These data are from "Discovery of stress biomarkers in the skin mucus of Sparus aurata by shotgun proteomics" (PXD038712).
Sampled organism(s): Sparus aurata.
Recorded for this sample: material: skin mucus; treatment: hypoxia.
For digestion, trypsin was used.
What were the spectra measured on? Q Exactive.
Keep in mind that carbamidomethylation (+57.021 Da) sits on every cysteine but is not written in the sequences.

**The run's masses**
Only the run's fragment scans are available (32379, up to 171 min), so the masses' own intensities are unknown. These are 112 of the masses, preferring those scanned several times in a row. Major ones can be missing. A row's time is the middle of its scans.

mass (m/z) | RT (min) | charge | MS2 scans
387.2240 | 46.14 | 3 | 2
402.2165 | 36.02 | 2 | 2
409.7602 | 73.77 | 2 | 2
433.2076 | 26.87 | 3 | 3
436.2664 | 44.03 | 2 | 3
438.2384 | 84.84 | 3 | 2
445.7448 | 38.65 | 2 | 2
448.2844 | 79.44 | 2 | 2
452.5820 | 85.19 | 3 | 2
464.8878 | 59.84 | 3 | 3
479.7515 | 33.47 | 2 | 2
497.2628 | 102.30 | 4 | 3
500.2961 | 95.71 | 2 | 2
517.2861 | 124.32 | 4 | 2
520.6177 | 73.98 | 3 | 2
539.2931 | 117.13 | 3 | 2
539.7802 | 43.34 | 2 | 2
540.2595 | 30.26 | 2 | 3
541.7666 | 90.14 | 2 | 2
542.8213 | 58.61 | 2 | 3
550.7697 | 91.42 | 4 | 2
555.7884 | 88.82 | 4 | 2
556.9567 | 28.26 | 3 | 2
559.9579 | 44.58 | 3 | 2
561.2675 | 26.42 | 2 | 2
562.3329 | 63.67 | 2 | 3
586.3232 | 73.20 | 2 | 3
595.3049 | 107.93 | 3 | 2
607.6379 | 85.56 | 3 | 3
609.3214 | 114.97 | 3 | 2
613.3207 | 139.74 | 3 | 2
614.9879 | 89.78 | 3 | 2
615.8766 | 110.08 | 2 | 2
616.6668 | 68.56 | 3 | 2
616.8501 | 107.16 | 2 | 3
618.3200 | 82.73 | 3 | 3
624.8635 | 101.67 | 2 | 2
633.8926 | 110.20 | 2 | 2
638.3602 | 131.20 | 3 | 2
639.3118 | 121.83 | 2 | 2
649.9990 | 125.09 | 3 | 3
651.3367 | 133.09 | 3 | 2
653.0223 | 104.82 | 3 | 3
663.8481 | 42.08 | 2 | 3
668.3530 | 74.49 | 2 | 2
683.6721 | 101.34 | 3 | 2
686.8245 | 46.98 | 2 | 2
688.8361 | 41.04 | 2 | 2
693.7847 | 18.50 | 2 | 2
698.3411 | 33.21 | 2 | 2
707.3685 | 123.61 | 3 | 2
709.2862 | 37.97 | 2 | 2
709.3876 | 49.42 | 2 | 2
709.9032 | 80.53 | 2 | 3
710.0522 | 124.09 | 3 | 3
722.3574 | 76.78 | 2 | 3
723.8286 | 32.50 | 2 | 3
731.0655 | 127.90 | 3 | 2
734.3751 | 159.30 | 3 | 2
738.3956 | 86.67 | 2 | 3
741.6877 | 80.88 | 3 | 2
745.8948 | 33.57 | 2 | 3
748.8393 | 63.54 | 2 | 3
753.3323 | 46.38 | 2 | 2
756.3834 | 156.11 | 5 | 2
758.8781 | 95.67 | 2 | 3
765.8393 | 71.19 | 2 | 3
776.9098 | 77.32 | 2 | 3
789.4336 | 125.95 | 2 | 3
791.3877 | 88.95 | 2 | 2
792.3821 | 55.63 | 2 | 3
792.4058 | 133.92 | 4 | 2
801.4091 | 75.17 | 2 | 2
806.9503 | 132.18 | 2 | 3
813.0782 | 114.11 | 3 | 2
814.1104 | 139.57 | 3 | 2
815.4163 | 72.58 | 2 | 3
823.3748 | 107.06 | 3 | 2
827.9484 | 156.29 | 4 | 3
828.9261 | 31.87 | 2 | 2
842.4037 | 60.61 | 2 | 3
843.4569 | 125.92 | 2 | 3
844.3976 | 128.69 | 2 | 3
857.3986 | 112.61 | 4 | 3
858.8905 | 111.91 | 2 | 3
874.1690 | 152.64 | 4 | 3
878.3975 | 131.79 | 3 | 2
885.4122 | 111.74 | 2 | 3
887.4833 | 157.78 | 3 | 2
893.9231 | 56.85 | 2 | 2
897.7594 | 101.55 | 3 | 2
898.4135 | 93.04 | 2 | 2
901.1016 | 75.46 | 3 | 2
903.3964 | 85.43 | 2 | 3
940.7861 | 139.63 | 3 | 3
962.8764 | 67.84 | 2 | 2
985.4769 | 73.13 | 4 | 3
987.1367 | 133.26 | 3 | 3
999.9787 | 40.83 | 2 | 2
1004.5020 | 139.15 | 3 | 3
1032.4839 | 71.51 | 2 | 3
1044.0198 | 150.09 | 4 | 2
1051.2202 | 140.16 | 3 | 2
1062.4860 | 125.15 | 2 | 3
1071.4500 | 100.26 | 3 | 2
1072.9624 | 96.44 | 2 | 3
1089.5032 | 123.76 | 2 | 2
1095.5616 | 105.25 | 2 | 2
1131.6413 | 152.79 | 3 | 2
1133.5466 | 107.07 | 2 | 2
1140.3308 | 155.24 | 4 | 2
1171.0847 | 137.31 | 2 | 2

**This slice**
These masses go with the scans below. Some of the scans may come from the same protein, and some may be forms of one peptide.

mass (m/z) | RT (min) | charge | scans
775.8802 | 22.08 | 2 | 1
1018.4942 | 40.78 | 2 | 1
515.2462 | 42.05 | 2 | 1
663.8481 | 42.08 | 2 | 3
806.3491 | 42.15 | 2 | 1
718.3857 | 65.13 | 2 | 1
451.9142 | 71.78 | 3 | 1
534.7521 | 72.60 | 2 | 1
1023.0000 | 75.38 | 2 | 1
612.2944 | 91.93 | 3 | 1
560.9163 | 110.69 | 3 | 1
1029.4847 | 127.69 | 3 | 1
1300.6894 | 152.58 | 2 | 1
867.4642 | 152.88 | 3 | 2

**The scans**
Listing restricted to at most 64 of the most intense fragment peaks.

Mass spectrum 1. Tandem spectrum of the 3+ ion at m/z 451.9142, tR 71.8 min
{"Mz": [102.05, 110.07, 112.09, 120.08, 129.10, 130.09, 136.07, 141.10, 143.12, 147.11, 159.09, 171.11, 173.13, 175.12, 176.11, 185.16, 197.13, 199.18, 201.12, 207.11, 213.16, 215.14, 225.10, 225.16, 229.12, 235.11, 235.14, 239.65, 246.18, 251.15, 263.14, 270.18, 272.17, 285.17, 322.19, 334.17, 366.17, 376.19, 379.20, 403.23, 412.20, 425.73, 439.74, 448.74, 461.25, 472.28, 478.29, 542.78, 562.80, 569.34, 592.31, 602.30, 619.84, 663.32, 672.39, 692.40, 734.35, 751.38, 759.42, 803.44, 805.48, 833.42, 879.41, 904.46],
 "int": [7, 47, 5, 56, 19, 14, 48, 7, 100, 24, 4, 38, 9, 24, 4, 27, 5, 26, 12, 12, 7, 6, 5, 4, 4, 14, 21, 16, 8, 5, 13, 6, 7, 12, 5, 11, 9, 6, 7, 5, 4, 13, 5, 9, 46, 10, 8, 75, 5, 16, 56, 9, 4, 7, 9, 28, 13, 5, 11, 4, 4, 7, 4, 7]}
Candidates, best first:
  GIVYAVASDRFR	very strong
Protein: Doublecortin domain-containing protein (dcx, A0A671YP67)
Peak identities: 112.09 is immonium R-NH3; 120.08 is immonium F; 136.07 is immonium Y; 143.12 is a2; 171.11 is b2; 175.12 is y1; 185.16 is internal IV-CO; 207.11 is internal YA-CO; 213.16 is internal IV; 235.11 is internal YA; 235.14 is internal VY-CO; 239.65 is y3(2+); 263.14 is internal VY; 270.18 is b3; 322.19 is y2; 334.17 is internal VYA; 376.19 is y6(2+); 425.73 is y7(2+); 461.25 is y8(2+); 542.78 is y9(2+); 592.31 is y10(2+); 663.32 is y5-NH3; 734.35 is y6-NH3; 751.38 is y6; 833.42 is y7-NH3; 904.46 is y8-NH3

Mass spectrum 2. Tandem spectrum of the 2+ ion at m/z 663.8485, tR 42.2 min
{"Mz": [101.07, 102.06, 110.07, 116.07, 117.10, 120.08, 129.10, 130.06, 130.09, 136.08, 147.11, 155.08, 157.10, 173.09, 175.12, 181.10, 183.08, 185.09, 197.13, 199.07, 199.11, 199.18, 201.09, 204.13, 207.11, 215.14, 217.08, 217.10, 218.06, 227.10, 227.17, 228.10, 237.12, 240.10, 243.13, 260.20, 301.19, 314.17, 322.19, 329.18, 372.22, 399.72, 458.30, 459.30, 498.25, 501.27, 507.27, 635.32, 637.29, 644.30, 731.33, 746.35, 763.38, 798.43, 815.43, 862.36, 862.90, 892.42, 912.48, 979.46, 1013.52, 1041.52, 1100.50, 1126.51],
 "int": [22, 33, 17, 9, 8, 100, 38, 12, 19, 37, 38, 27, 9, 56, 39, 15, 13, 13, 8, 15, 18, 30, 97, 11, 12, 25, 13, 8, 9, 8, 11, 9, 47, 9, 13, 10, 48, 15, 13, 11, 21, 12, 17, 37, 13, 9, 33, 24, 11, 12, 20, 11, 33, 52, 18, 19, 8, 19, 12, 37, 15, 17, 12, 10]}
Candidates, best first:
  AELTNPTVEAPGK	very strong
Protein: Ribosomal RNA-processing protein 43 (EXOSC8, A0A671WR26)
Peak identities: 102.06 is immonium E; 129.10 is y1-H2O; 130.09 is y1-NH3; 147.11 is y1; 173.09 is a2; 183.08 is b2-H2O; 201.09 is b2; 204.13 is y2; 301.19 is y3; 314.17 is b3; 329.18 is internal LTN; 372.22 is y4; 399.72 is y8(2+); 498.25 is internal PTVEA; 501.27 is y5; 507.27 is y10(2+); 798.43 is y8; 912.48 is y9; 1013.52 is y10

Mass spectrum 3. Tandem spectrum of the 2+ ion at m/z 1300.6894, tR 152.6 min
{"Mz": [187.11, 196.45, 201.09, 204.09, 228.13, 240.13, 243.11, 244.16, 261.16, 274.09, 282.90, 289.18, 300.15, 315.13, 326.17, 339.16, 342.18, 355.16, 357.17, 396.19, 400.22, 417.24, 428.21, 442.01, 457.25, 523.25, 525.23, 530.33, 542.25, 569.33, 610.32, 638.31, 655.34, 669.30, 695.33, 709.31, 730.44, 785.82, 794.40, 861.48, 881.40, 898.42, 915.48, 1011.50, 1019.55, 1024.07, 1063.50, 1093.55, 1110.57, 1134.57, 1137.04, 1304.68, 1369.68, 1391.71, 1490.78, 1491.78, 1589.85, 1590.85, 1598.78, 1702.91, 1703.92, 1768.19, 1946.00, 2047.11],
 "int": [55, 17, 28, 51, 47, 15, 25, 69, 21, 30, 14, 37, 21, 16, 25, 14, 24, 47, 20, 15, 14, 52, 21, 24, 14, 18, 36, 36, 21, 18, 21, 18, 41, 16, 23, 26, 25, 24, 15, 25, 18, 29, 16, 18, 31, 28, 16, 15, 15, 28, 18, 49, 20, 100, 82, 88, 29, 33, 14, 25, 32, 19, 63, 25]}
Candidates, best first:
  AEVQNLGGELVVSGLDSAMSLIQAAK	very strong
Protein: Catenin alpha-1 (ctnna1, A0A671TZE5)
Peak identities: 187.11 is internal VS; 201.09 is b2; 228.13 is internal VQ; 243.11 is internal QN; 289.18 is y3; 300.15 is b3; 339.16 is internal EVQ-H2O; 342.18 is internal VQN; 357.17 is internal EVQ; 400.22 is y4-NH3; 417.24 is y4; 428.21 is b4; 525.23 is b5-NH3; 530.33 is y5; 542.25 is b5; 638.31 is b6-NH3; 655.34 is b6; 695.33 is b7-NH3; 730.44 is y7; 861.48 is y8; 881.40 is b9-NH3; 898.42 is b9; 915.48 is y9-NH3; 1011.50 is b10; 1019.55 is y10; 1093.55 is b11-NH3; 1110.57 is b11; 1134.57 is y11; 1304.68 is y13; 1391.71 is y14; 1490.78 is y15; 1491.78 is y15 M+1; 1589.85 is y16; 1590.85 is y16 M+1; 1946.00 is y20

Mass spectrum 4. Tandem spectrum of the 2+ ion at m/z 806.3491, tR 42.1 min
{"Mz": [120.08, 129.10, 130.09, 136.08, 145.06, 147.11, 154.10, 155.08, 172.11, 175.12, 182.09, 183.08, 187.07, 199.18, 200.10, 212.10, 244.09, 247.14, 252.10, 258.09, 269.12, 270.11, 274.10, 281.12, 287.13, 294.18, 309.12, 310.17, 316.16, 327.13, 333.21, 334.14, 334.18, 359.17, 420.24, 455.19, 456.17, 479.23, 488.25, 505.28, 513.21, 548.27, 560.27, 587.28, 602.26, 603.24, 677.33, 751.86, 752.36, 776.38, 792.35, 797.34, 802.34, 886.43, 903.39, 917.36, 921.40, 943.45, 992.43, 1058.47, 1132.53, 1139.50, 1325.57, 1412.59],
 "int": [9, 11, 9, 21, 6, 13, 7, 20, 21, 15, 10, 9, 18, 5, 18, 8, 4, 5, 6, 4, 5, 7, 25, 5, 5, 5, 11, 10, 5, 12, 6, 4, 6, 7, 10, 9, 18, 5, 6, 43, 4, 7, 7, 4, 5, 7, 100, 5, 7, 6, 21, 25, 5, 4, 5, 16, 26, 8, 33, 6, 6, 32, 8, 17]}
Candidates, best first:
  QASGEFAEDPCSSVK	very strong
Protein: Catenin alpha-1 (ctnna1, A0A671TZE5)
Peak identities: 120.08 is immonium F; 129.10 is y1-H2O; 130.09 is y1-NH3; 145.06 is internal SG; 147.11 is y1; 172.11 is a2; 182.09 is b2-H2O; 183.08 is b2-NH3; 187.07 is internal GE; 200.10 is b2; 258.09 is internal PC; 269.12 is b3-H2O; 270.11 is b3-NH3; 274.10 is internal SGE; 287.13 is b3; 327.13 is b4-NH3; 333.21 is y3; 334.14 is internal GEF; 420.24 is y4; 455.19 is b5-H2O; 456.17 is b5-NH3; 602.26 is b6-H2O; 603.24 is b6-NH3; 677.33 is y6; 792.35 is y7; 797.34 is precursor-H2O(2+); 802.34 is b8-H2O; 903.39 is y8-H2O; 917.36 is b9-H2O; 921.40 is y8; 992.43 is y9; 1139.50 is y10; 1325.57 is y12; 1412.59 is y13

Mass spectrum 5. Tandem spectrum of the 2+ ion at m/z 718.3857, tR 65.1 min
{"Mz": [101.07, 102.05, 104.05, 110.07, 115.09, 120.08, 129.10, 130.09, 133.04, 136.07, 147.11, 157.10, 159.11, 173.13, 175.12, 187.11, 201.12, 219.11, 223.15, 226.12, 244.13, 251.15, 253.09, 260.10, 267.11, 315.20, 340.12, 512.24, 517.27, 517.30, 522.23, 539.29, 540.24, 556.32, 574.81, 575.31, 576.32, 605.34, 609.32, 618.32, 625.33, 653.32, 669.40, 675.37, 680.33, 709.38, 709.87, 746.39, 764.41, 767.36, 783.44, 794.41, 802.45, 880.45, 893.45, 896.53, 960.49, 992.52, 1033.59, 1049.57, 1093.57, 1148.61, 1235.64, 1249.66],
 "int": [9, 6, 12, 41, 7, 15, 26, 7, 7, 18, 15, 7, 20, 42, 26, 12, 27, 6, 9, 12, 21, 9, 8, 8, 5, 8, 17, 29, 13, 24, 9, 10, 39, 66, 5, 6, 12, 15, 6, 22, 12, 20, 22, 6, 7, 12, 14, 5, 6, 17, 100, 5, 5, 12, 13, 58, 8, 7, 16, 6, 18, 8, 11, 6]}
Candidates, best first:
  SLSDHINLPQGVR	very strong
Protein: Doublecortin domain-containing protein (dcx, A0A671YP67)
Peak identities: 101.07 is immonium Q; 110.07 is immonium H; 129.10 is internal GV-CO; 157.10 is internal GV; 173.13 is a2; 175.12 is y1; 201.12 is b2; 223.15 is internal HI-CO; 226.12 is internal PQ; 251.15 is internal HI; 253.09 is internal DH; 340.12 is internal SDH; 512.24 is a5; 522.23 is b5-H2O; 539.29 is y5-NH3; 540.24 is b5; 556.32 is y5; 574.81 is y10(2+); 575.31 is y10(2+) M+1; 609.32 is y11-H2O(2+); 618.32 is y11(2+); 625.33 is a6; 653.32 is b6; 669.40 is y6; 709.38 is precursor-H2O(2+); 709.87 is precursor-NH3(2+); 767.36 is b7; 783.44 is y7; 880.45 is b8; 896.53 is y8; 1033.59 is y9; 1148.61 is y10; 1235.64 is y11

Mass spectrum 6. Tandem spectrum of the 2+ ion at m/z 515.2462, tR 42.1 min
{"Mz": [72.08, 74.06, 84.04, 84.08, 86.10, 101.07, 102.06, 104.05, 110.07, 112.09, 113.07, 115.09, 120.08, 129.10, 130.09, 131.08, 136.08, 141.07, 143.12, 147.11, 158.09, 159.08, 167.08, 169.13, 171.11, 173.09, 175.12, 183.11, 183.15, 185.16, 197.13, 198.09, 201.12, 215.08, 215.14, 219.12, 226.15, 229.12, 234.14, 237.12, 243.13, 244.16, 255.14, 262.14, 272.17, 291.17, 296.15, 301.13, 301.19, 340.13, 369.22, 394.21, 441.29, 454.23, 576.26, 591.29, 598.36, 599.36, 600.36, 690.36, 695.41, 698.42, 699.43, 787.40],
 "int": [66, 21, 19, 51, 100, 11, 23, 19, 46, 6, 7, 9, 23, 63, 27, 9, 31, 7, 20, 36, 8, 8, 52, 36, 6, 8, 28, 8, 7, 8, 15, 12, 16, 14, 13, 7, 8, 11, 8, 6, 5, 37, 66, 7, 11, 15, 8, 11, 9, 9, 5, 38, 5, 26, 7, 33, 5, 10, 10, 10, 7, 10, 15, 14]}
Candidates, best first:
  (pyro)-QMPVHYGSK	very strong
Protein: 2-oxoisovalerate dehydrogenase subunit alpha (BCKDHA, A0A671XLX9)
Peak identities: 72.08 is immonium V; 84.04 is a1; 84.08 is immonium K-NH3; 101.07 is immonium Q; 104.05 is immonium M; 110.07 is immonium H; 129.10 is y1-H2O; 130.09 is y1-NH3; 136.08 is immonium Y; 147.11 is y1; 215.08 is a2; 234.14 is y2; 291.17 is y3; 296.15 is y5(2+); 340.13 is b3; 394.21 is y7(2+); 454.23 is y4; 576.26 is b5; 591.29 is y5; 690.36 is y6; 787.40 is y7

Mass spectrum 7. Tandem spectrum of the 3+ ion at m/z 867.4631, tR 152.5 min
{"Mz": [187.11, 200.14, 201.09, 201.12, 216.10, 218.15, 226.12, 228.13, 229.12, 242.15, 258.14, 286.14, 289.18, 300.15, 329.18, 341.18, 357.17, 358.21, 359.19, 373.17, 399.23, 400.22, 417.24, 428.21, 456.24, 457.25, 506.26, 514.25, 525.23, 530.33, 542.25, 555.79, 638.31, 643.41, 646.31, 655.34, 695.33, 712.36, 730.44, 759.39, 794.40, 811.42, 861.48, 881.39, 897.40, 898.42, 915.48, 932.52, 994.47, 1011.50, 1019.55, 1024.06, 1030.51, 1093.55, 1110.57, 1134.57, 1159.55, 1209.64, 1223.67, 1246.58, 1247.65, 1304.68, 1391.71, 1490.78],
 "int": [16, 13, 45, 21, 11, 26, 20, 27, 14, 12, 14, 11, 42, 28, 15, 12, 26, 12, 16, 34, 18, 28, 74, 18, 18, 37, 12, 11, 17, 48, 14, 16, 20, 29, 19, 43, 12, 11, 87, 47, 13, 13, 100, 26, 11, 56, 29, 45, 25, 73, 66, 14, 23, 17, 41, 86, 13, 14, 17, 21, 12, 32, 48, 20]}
Same neutral mass as scan 3, at another charge and at about the same time. Recurring here: that scan's y5, y7, y8, y10, y11, y13, y14 and y15.
Candidates, best first:
  AEVQNLGGELVVSGLDSAMSLIQAAK	strong
Protein: Catenin alpha-1 (ctnna1, A0A671TZE5)
Peak identities: 187.11 is internal VS; 200.14 is y2-H2O; 201.09 is b2; 201.12 is y2-NH3; 218.15 is y2; 228.13 is internal VQ; 229.12 is internal EV; 242.15 is internal IQ; 258.14 is internal SGL; 286.14 is internal GLD; 289.18 is y3; 300.15 is b3; 357.17 is internal EVQ; 373.17 is internal SGLD; 399.23 is y4-H2O; 400.22 is y4-NH3; 417.24 is y4; 428.21 is b4; 525.23 is b5-NH3; 530.33 is y5; 542.25 is b5; 638.31 is b6-NH3; 643.41 is y6; 655.34 is b6; 695.33 is b7-NH3; 712.36 is b7; 730.44 is y7; 861.48 is y8; 881.39 is b9-NH3; 898.42 is b9; 915.48 is y9-NH3; 932.52 is y9; 994.47 is b10-NH3; 1011.50 is b10; 1019.55 is y10; 1093.55 is b11-NH3; 1110.57 is b11; 1134.57 is y11; 1209.64 is b12; 1247.65 is y12; 1304.68 is y13; 1391.71 is y14; 1490.78 is y15

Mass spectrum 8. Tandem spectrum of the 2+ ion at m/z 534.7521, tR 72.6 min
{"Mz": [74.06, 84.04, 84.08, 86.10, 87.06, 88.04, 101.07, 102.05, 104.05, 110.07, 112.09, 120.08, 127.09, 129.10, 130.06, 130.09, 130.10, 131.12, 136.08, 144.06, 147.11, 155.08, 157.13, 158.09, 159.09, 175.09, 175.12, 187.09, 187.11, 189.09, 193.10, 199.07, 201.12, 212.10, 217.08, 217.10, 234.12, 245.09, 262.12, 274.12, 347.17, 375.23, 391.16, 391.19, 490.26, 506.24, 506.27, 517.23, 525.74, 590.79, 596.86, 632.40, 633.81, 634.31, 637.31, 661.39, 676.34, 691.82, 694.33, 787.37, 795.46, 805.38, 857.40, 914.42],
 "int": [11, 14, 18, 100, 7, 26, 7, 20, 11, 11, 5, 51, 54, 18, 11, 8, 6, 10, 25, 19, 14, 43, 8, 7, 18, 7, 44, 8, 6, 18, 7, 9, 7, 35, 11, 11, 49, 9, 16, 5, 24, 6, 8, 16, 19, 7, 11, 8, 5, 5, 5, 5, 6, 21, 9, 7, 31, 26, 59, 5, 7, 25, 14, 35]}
Candidates, best first:
  GPGYGMMSIR	very strong
Protein: 2-oxoisovalerate dehydrogenase subunit alpha (BCKDHA, A0A671XLX9)
Peak identities: 86.10 is immonium L/I; 104.05 is immonium M; 112.09 is immonium R-NH3; 127.09 is a2; 136.08 is immonium Y; 155.08 is b2; 158.09 is y1-NH3; 175.12 is y1; 201.12 is internal SI; 212.10 is b3; 375.23 is y3; 506.24 is y9(2+); 506.27 is y4; 525.74 is precursor-H2O(2+); 637.31 is y5; 694.33 is y6; 857.40 is y7; 914.42 is y8

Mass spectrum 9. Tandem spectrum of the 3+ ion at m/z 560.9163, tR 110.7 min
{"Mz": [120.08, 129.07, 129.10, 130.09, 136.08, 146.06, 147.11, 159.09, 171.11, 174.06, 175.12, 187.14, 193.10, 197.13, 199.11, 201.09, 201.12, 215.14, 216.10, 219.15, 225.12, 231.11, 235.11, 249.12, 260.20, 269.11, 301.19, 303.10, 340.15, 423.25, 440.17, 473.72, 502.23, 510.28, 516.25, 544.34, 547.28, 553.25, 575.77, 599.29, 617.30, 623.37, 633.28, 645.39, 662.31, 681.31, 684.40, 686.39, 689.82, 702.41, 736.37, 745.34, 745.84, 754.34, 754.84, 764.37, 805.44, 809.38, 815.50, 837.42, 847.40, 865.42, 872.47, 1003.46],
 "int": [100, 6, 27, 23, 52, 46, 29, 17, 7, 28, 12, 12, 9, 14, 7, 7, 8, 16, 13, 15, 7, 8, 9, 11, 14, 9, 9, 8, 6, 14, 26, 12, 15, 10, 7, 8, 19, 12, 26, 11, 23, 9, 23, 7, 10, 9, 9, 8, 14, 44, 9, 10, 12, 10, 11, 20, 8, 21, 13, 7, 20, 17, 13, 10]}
Candidates, best first:
  (ac)-MELDFGHFDERDK	very strong
Protein: Doublecortin domain-containing protein (dcx, A0A671YP67)
Peak identities: 120.08 is immonium F; 129.10 is y1-H2O; 130.09 is y1-NH3; 146.06 is a1; 147.11 is y1; 174.06 is b1; 303.10 is b2; 473.72 is y7(2+); 502.23 is y8(2+); 547.28 is y4; 575.77 is y9(2+); 633.28 is y10(2+); 662.31 is y5; 681.31 is y11-NH3(2+); 689.82 is y11(2+); 745.34 is y12-H2O(2+); 745.84 is y12-H2O(2+) M+1; 754.34 is y12(2+); 754.84 is y12(2+) M+1; 809.38 is y6; 1003.46 is y8
Further peaks fit a co-eluting peptide: DRPFTFTLGTGQVIK (3+, m/z 560.64): 260.20 is y2; 516.25 is b4; 544.34 is y5; 617.30 is b5; 645.39 is y6; 702.41 is y7; 764.37 is b6; 815.50 is y8; 865.42 is b7

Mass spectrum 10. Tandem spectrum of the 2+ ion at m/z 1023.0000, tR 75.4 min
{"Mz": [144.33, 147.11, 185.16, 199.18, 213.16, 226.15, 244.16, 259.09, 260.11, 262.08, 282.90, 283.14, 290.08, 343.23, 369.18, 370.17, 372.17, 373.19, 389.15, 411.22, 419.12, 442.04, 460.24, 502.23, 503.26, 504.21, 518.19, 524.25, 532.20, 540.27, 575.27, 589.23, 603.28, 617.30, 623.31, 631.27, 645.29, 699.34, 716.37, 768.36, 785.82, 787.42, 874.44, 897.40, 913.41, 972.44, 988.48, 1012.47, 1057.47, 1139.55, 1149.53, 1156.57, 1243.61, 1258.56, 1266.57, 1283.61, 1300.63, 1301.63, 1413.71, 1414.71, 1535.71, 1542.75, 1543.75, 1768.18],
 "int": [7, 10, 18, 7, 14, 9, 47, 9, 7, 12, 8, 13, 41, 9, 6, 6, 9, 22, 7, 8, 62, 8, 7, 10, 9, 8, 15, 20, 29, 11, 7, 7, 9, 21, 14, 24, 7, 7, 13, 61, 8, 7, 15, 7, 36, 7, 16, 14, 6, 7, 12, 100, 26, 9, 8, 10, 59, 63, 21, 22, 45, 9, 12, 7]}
Candidates, best first: unknown

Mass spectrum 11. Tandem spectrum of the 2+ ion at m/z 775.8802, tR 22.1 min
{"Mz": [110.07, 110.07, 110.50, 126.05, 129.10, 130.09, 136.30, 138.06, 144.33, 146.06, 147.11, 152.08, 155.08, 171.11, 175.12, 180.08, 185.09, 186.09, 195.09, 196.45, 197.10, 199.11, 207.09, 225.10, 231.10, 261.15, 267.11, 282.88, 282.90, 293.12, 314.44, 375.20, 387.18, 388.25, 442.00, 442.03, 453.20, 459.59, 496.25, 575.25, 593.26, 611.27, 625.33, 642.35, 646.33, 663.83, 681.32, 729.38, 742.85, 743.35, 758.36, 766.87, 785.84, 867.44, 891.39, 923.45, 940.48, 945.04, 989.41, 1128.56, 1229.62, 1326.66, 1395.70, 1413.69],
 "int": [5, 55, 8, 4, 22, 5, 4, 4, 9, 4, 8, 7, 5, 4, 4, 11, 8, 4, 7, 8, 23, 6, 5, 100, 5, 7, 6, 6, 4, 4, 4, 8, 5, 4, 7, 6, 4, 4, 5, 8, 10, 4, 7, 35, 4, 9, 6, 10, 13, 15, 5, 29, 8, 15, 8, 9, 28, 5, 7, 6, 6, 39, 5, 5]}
Candidates, best first:
  HSPTSTPNSPGLNNK	very strong
Protein: Doublecortin domain-containing protein (dcx, A0A671YP67)
Peak identities: 110.07 is immonium H; 129.10 is y1-H2O; 130.09 is y1-NH3; 147.11 is y1; 155.08 is internal PG; 171.11 is internal GL; 185.09 is internal SP; 197.10 is a2; 199.11 is internal PT; 207.09 is b2-H2O; 225.10 is b2; 261.15 is y2; 375.20 is y3; 387.18 is internal PTST; 453.20 is internal PNSPG; 496.25 is internal PGLNN; 593.26 is b6-H2O; 611.27 is b6; 625.33 is y6-NH3; 642.35 is y6; 663.83 is y13(2+); 729.38 is y7; 766.87 is precursor-H2O(2+); 891.39 is b9-H2O; 923.45 is y9-NH3; 940.48 is y9; 1128.56 is y11; 1229.62 is y12; 1326.66 is y13; 1413.69 is y14

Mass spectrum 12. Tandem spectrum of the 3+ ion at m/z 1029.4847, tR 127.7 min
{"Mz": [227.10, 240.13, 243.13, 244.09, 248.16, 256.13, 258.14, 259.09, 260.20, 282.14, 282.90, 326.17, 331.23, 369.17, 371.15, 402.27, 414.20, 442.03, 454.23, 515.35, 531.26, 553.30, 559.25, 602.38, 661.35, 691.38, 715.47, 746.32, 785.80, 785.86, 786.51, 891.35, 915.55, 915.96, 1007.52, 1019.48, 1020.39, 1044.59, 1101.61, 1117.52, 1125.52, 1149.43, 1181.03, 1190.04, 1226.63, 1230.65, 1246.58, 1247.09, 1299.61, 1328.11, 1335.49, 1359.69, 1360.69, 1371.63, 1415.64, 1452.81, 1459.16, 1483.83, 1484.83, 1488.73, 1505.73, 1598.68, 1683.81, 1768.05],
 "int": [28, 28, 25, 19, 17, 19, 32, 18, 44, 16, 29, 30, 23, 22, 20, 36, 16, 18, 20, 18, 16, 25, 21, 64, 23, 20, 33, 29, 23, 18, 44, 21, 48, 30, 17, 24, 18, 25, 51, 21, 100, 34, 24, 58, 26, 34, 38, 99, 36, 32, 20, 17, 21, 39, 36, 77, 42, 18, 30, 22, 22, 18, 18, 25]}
Candidates, best first:
  GLSSSYLEPDRYDDEEEGEEAISLAAIK	very strong
Protein: RNA polymerase-associated protein LEO1 (LEO1, A0A671XV57)
Peak identities: 227.10 is internal EP; 240.13 is b3-H2O; 243.13 is internal LE; 258.14 is b3; 259.09 is internal EE; 260.20 is y2; 331.23 is y3; 402.27 is y4; 414.20 is b5-H2O; 515.35 is y5; 602.38 is y6; 715.47 is y7; 786.51 is y8; 915.55 is y9; 1019.48 is y18(2+); 1044.59 is y10; 1101.61 is y11; 1125.52 is y20(2+); 1181.03 is y21-H2O(2+); 1190.04 is y21(2+); 1230.65 is y12; 1246.58 is y22(2+); 1247.09 is y22(2+) M+1; 1328.11 is y23(2+); 1359.69 is y13; 1360.69 is y13 M+1; 1371.63 is y24(2+); 1488.73 is y14; 1598.68 is b14

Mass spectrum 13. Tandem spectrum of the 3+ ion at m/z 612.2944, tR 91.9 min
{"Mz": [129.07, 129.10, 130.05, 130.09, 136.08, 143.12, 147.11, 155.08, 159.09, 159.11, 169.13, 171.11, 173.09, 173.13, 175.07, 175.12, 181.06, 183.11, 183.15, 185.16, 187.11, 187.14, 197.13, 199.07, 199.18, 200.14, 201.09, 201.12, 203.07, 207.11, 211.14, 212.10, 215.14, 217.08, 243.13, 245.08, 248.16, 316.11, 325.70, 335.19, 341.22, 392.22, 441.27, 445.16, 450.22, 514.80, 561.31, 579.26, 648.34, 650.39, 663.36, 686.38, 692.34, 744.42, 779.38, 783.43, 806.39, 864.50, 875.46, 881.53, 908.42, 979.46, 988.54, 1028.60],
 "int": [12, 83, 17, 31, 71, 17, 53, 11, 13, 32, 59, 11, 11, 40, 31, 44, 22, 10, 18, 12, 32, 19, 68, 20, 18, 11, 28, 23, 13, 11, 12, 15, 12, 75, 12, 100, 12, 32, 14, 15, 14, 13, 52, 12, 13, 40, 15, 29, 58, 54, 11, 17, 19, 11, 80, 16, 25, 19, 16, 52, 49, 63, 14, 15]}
Candidates, best first:
  DSPLKLDEMNLEDSTK	strong
Protein: Calcium-transporting ATPase (atp2a1l, A0A671YMD2)
Peak identities: 129.10 is y1-H2O; 130.09 is y1-NH3; 147.11 is y1; 175.07 is a2; 203.07 is b2; 248.16 is y2; 335.19 is y3; 450.22 is y4; 579.26 is y5; 692.34 is y6; 806.39 is y7

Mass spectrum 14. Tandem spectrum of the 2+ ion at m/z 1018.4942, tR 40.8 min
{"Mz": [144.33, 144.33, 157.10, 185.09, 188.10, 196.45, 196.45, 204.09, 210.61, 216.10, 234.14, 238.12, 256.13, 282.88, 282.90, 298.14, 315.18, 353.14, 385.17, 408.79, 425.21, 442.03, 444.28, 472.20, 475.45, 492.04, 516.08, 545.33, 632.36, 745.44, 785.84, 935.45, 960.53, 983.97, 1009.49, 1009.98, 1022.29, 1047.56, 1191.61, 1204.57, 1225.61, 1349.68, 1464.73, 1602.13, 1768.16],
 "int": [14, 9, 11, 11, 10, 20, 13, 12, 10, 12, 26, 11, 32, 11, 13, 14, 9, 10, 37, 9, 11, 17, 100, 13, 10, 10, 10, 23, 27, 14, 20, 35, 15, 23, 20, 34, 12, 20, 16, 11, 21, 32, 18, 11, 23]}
Candidates, best first:
  SPAESTNGTGSSSQLSTPISK	very strong
Protein: Doublecortin domain-containing protein (dcx, A0A671YP67)
Peak identities: 157.10 is a2; 185.09 is b2; 188.10 is internal TN-CO; 216.10 is internal TN; 234.14 is y2; 238.12 is b3-H2O; 256.13 is b3; 298.14 is internal PAE; 385.17 is b4; 444.28 is y4; 472.20 is b5; 545.33 is y5; 632.36 is y6; 745.44 is y7; 960.53 is y9; 1009.49 is precursor-H2O(2+); 1009.98 is precursor-NH3(2+); 1047.56 is y10; 1191.61 is y12; 1349.68 is y14

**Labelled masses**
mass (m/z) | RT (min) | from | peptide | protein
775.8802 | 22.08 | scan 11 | HSPTSTPNSPGLNNK | dcx
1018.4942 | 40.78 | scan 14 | SPAESTNGTGSSSQLSTPISK | dcx
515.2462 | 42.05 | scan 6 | (pyro)-QMPVHYGSK | BCKDHA
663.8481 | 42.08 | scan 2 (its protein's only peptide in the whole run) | AELTNPTVEAPGK | EXOSC8 (rests on one peptide)
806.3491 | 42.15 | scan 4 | QASGEFAEDPCSSVK | ctnna1
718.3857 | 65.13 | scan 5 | SLSDHINLPQGVR | dcx
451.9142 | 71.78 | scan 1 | GIVYAVASDRFR | dcx
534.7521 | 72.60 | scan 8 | GPGYGMMSIR | BCKDHA
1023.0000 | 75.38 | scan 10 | unassigned | -
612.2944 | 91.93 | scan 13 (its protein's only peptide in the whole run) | DSPLKLDEMNLEDSTK | atp2a1l (rests on one peptide)
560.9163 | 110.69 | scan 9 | (ac)-MELDFGHFDERDK | dcx
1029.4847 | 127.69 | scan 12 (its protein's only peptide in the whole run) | GLSSSYLEPDRYDDEEEGEEAISLAAIK | LEO1 (rests on one peptide)
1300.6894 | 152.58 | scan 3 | AEVQNLGGELVVSGLDSAMSLIQAAK | ctnna1
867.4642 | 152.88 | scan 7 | AEVQNLGGELVVSGLDSAMSLIQAAK | ctnna1

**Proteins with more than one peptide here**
- Scans 1, 5, 9, 11 and 14: 5 peptides of Doublecortin domain-containing protein (dcx, A0A671YP67). These scans cover residues 76-88, 142-153, 165-177 and 369-404 of its 424 residues.
- Scans 3, 4 and 7: 2 peptides of Catenin alpha-1 (ctnna1, A0A671TZE5). These scans cover residues 174-188 and 866-891 of its 975 residues.
- Scans 6 and 8: 2 peptides of 2-oxoisovalerate dehydrogenase subunit alpha (BCKDHA, A0A671XLX9). These scans cover residues 191-199 and 289-298 of its 446 residues.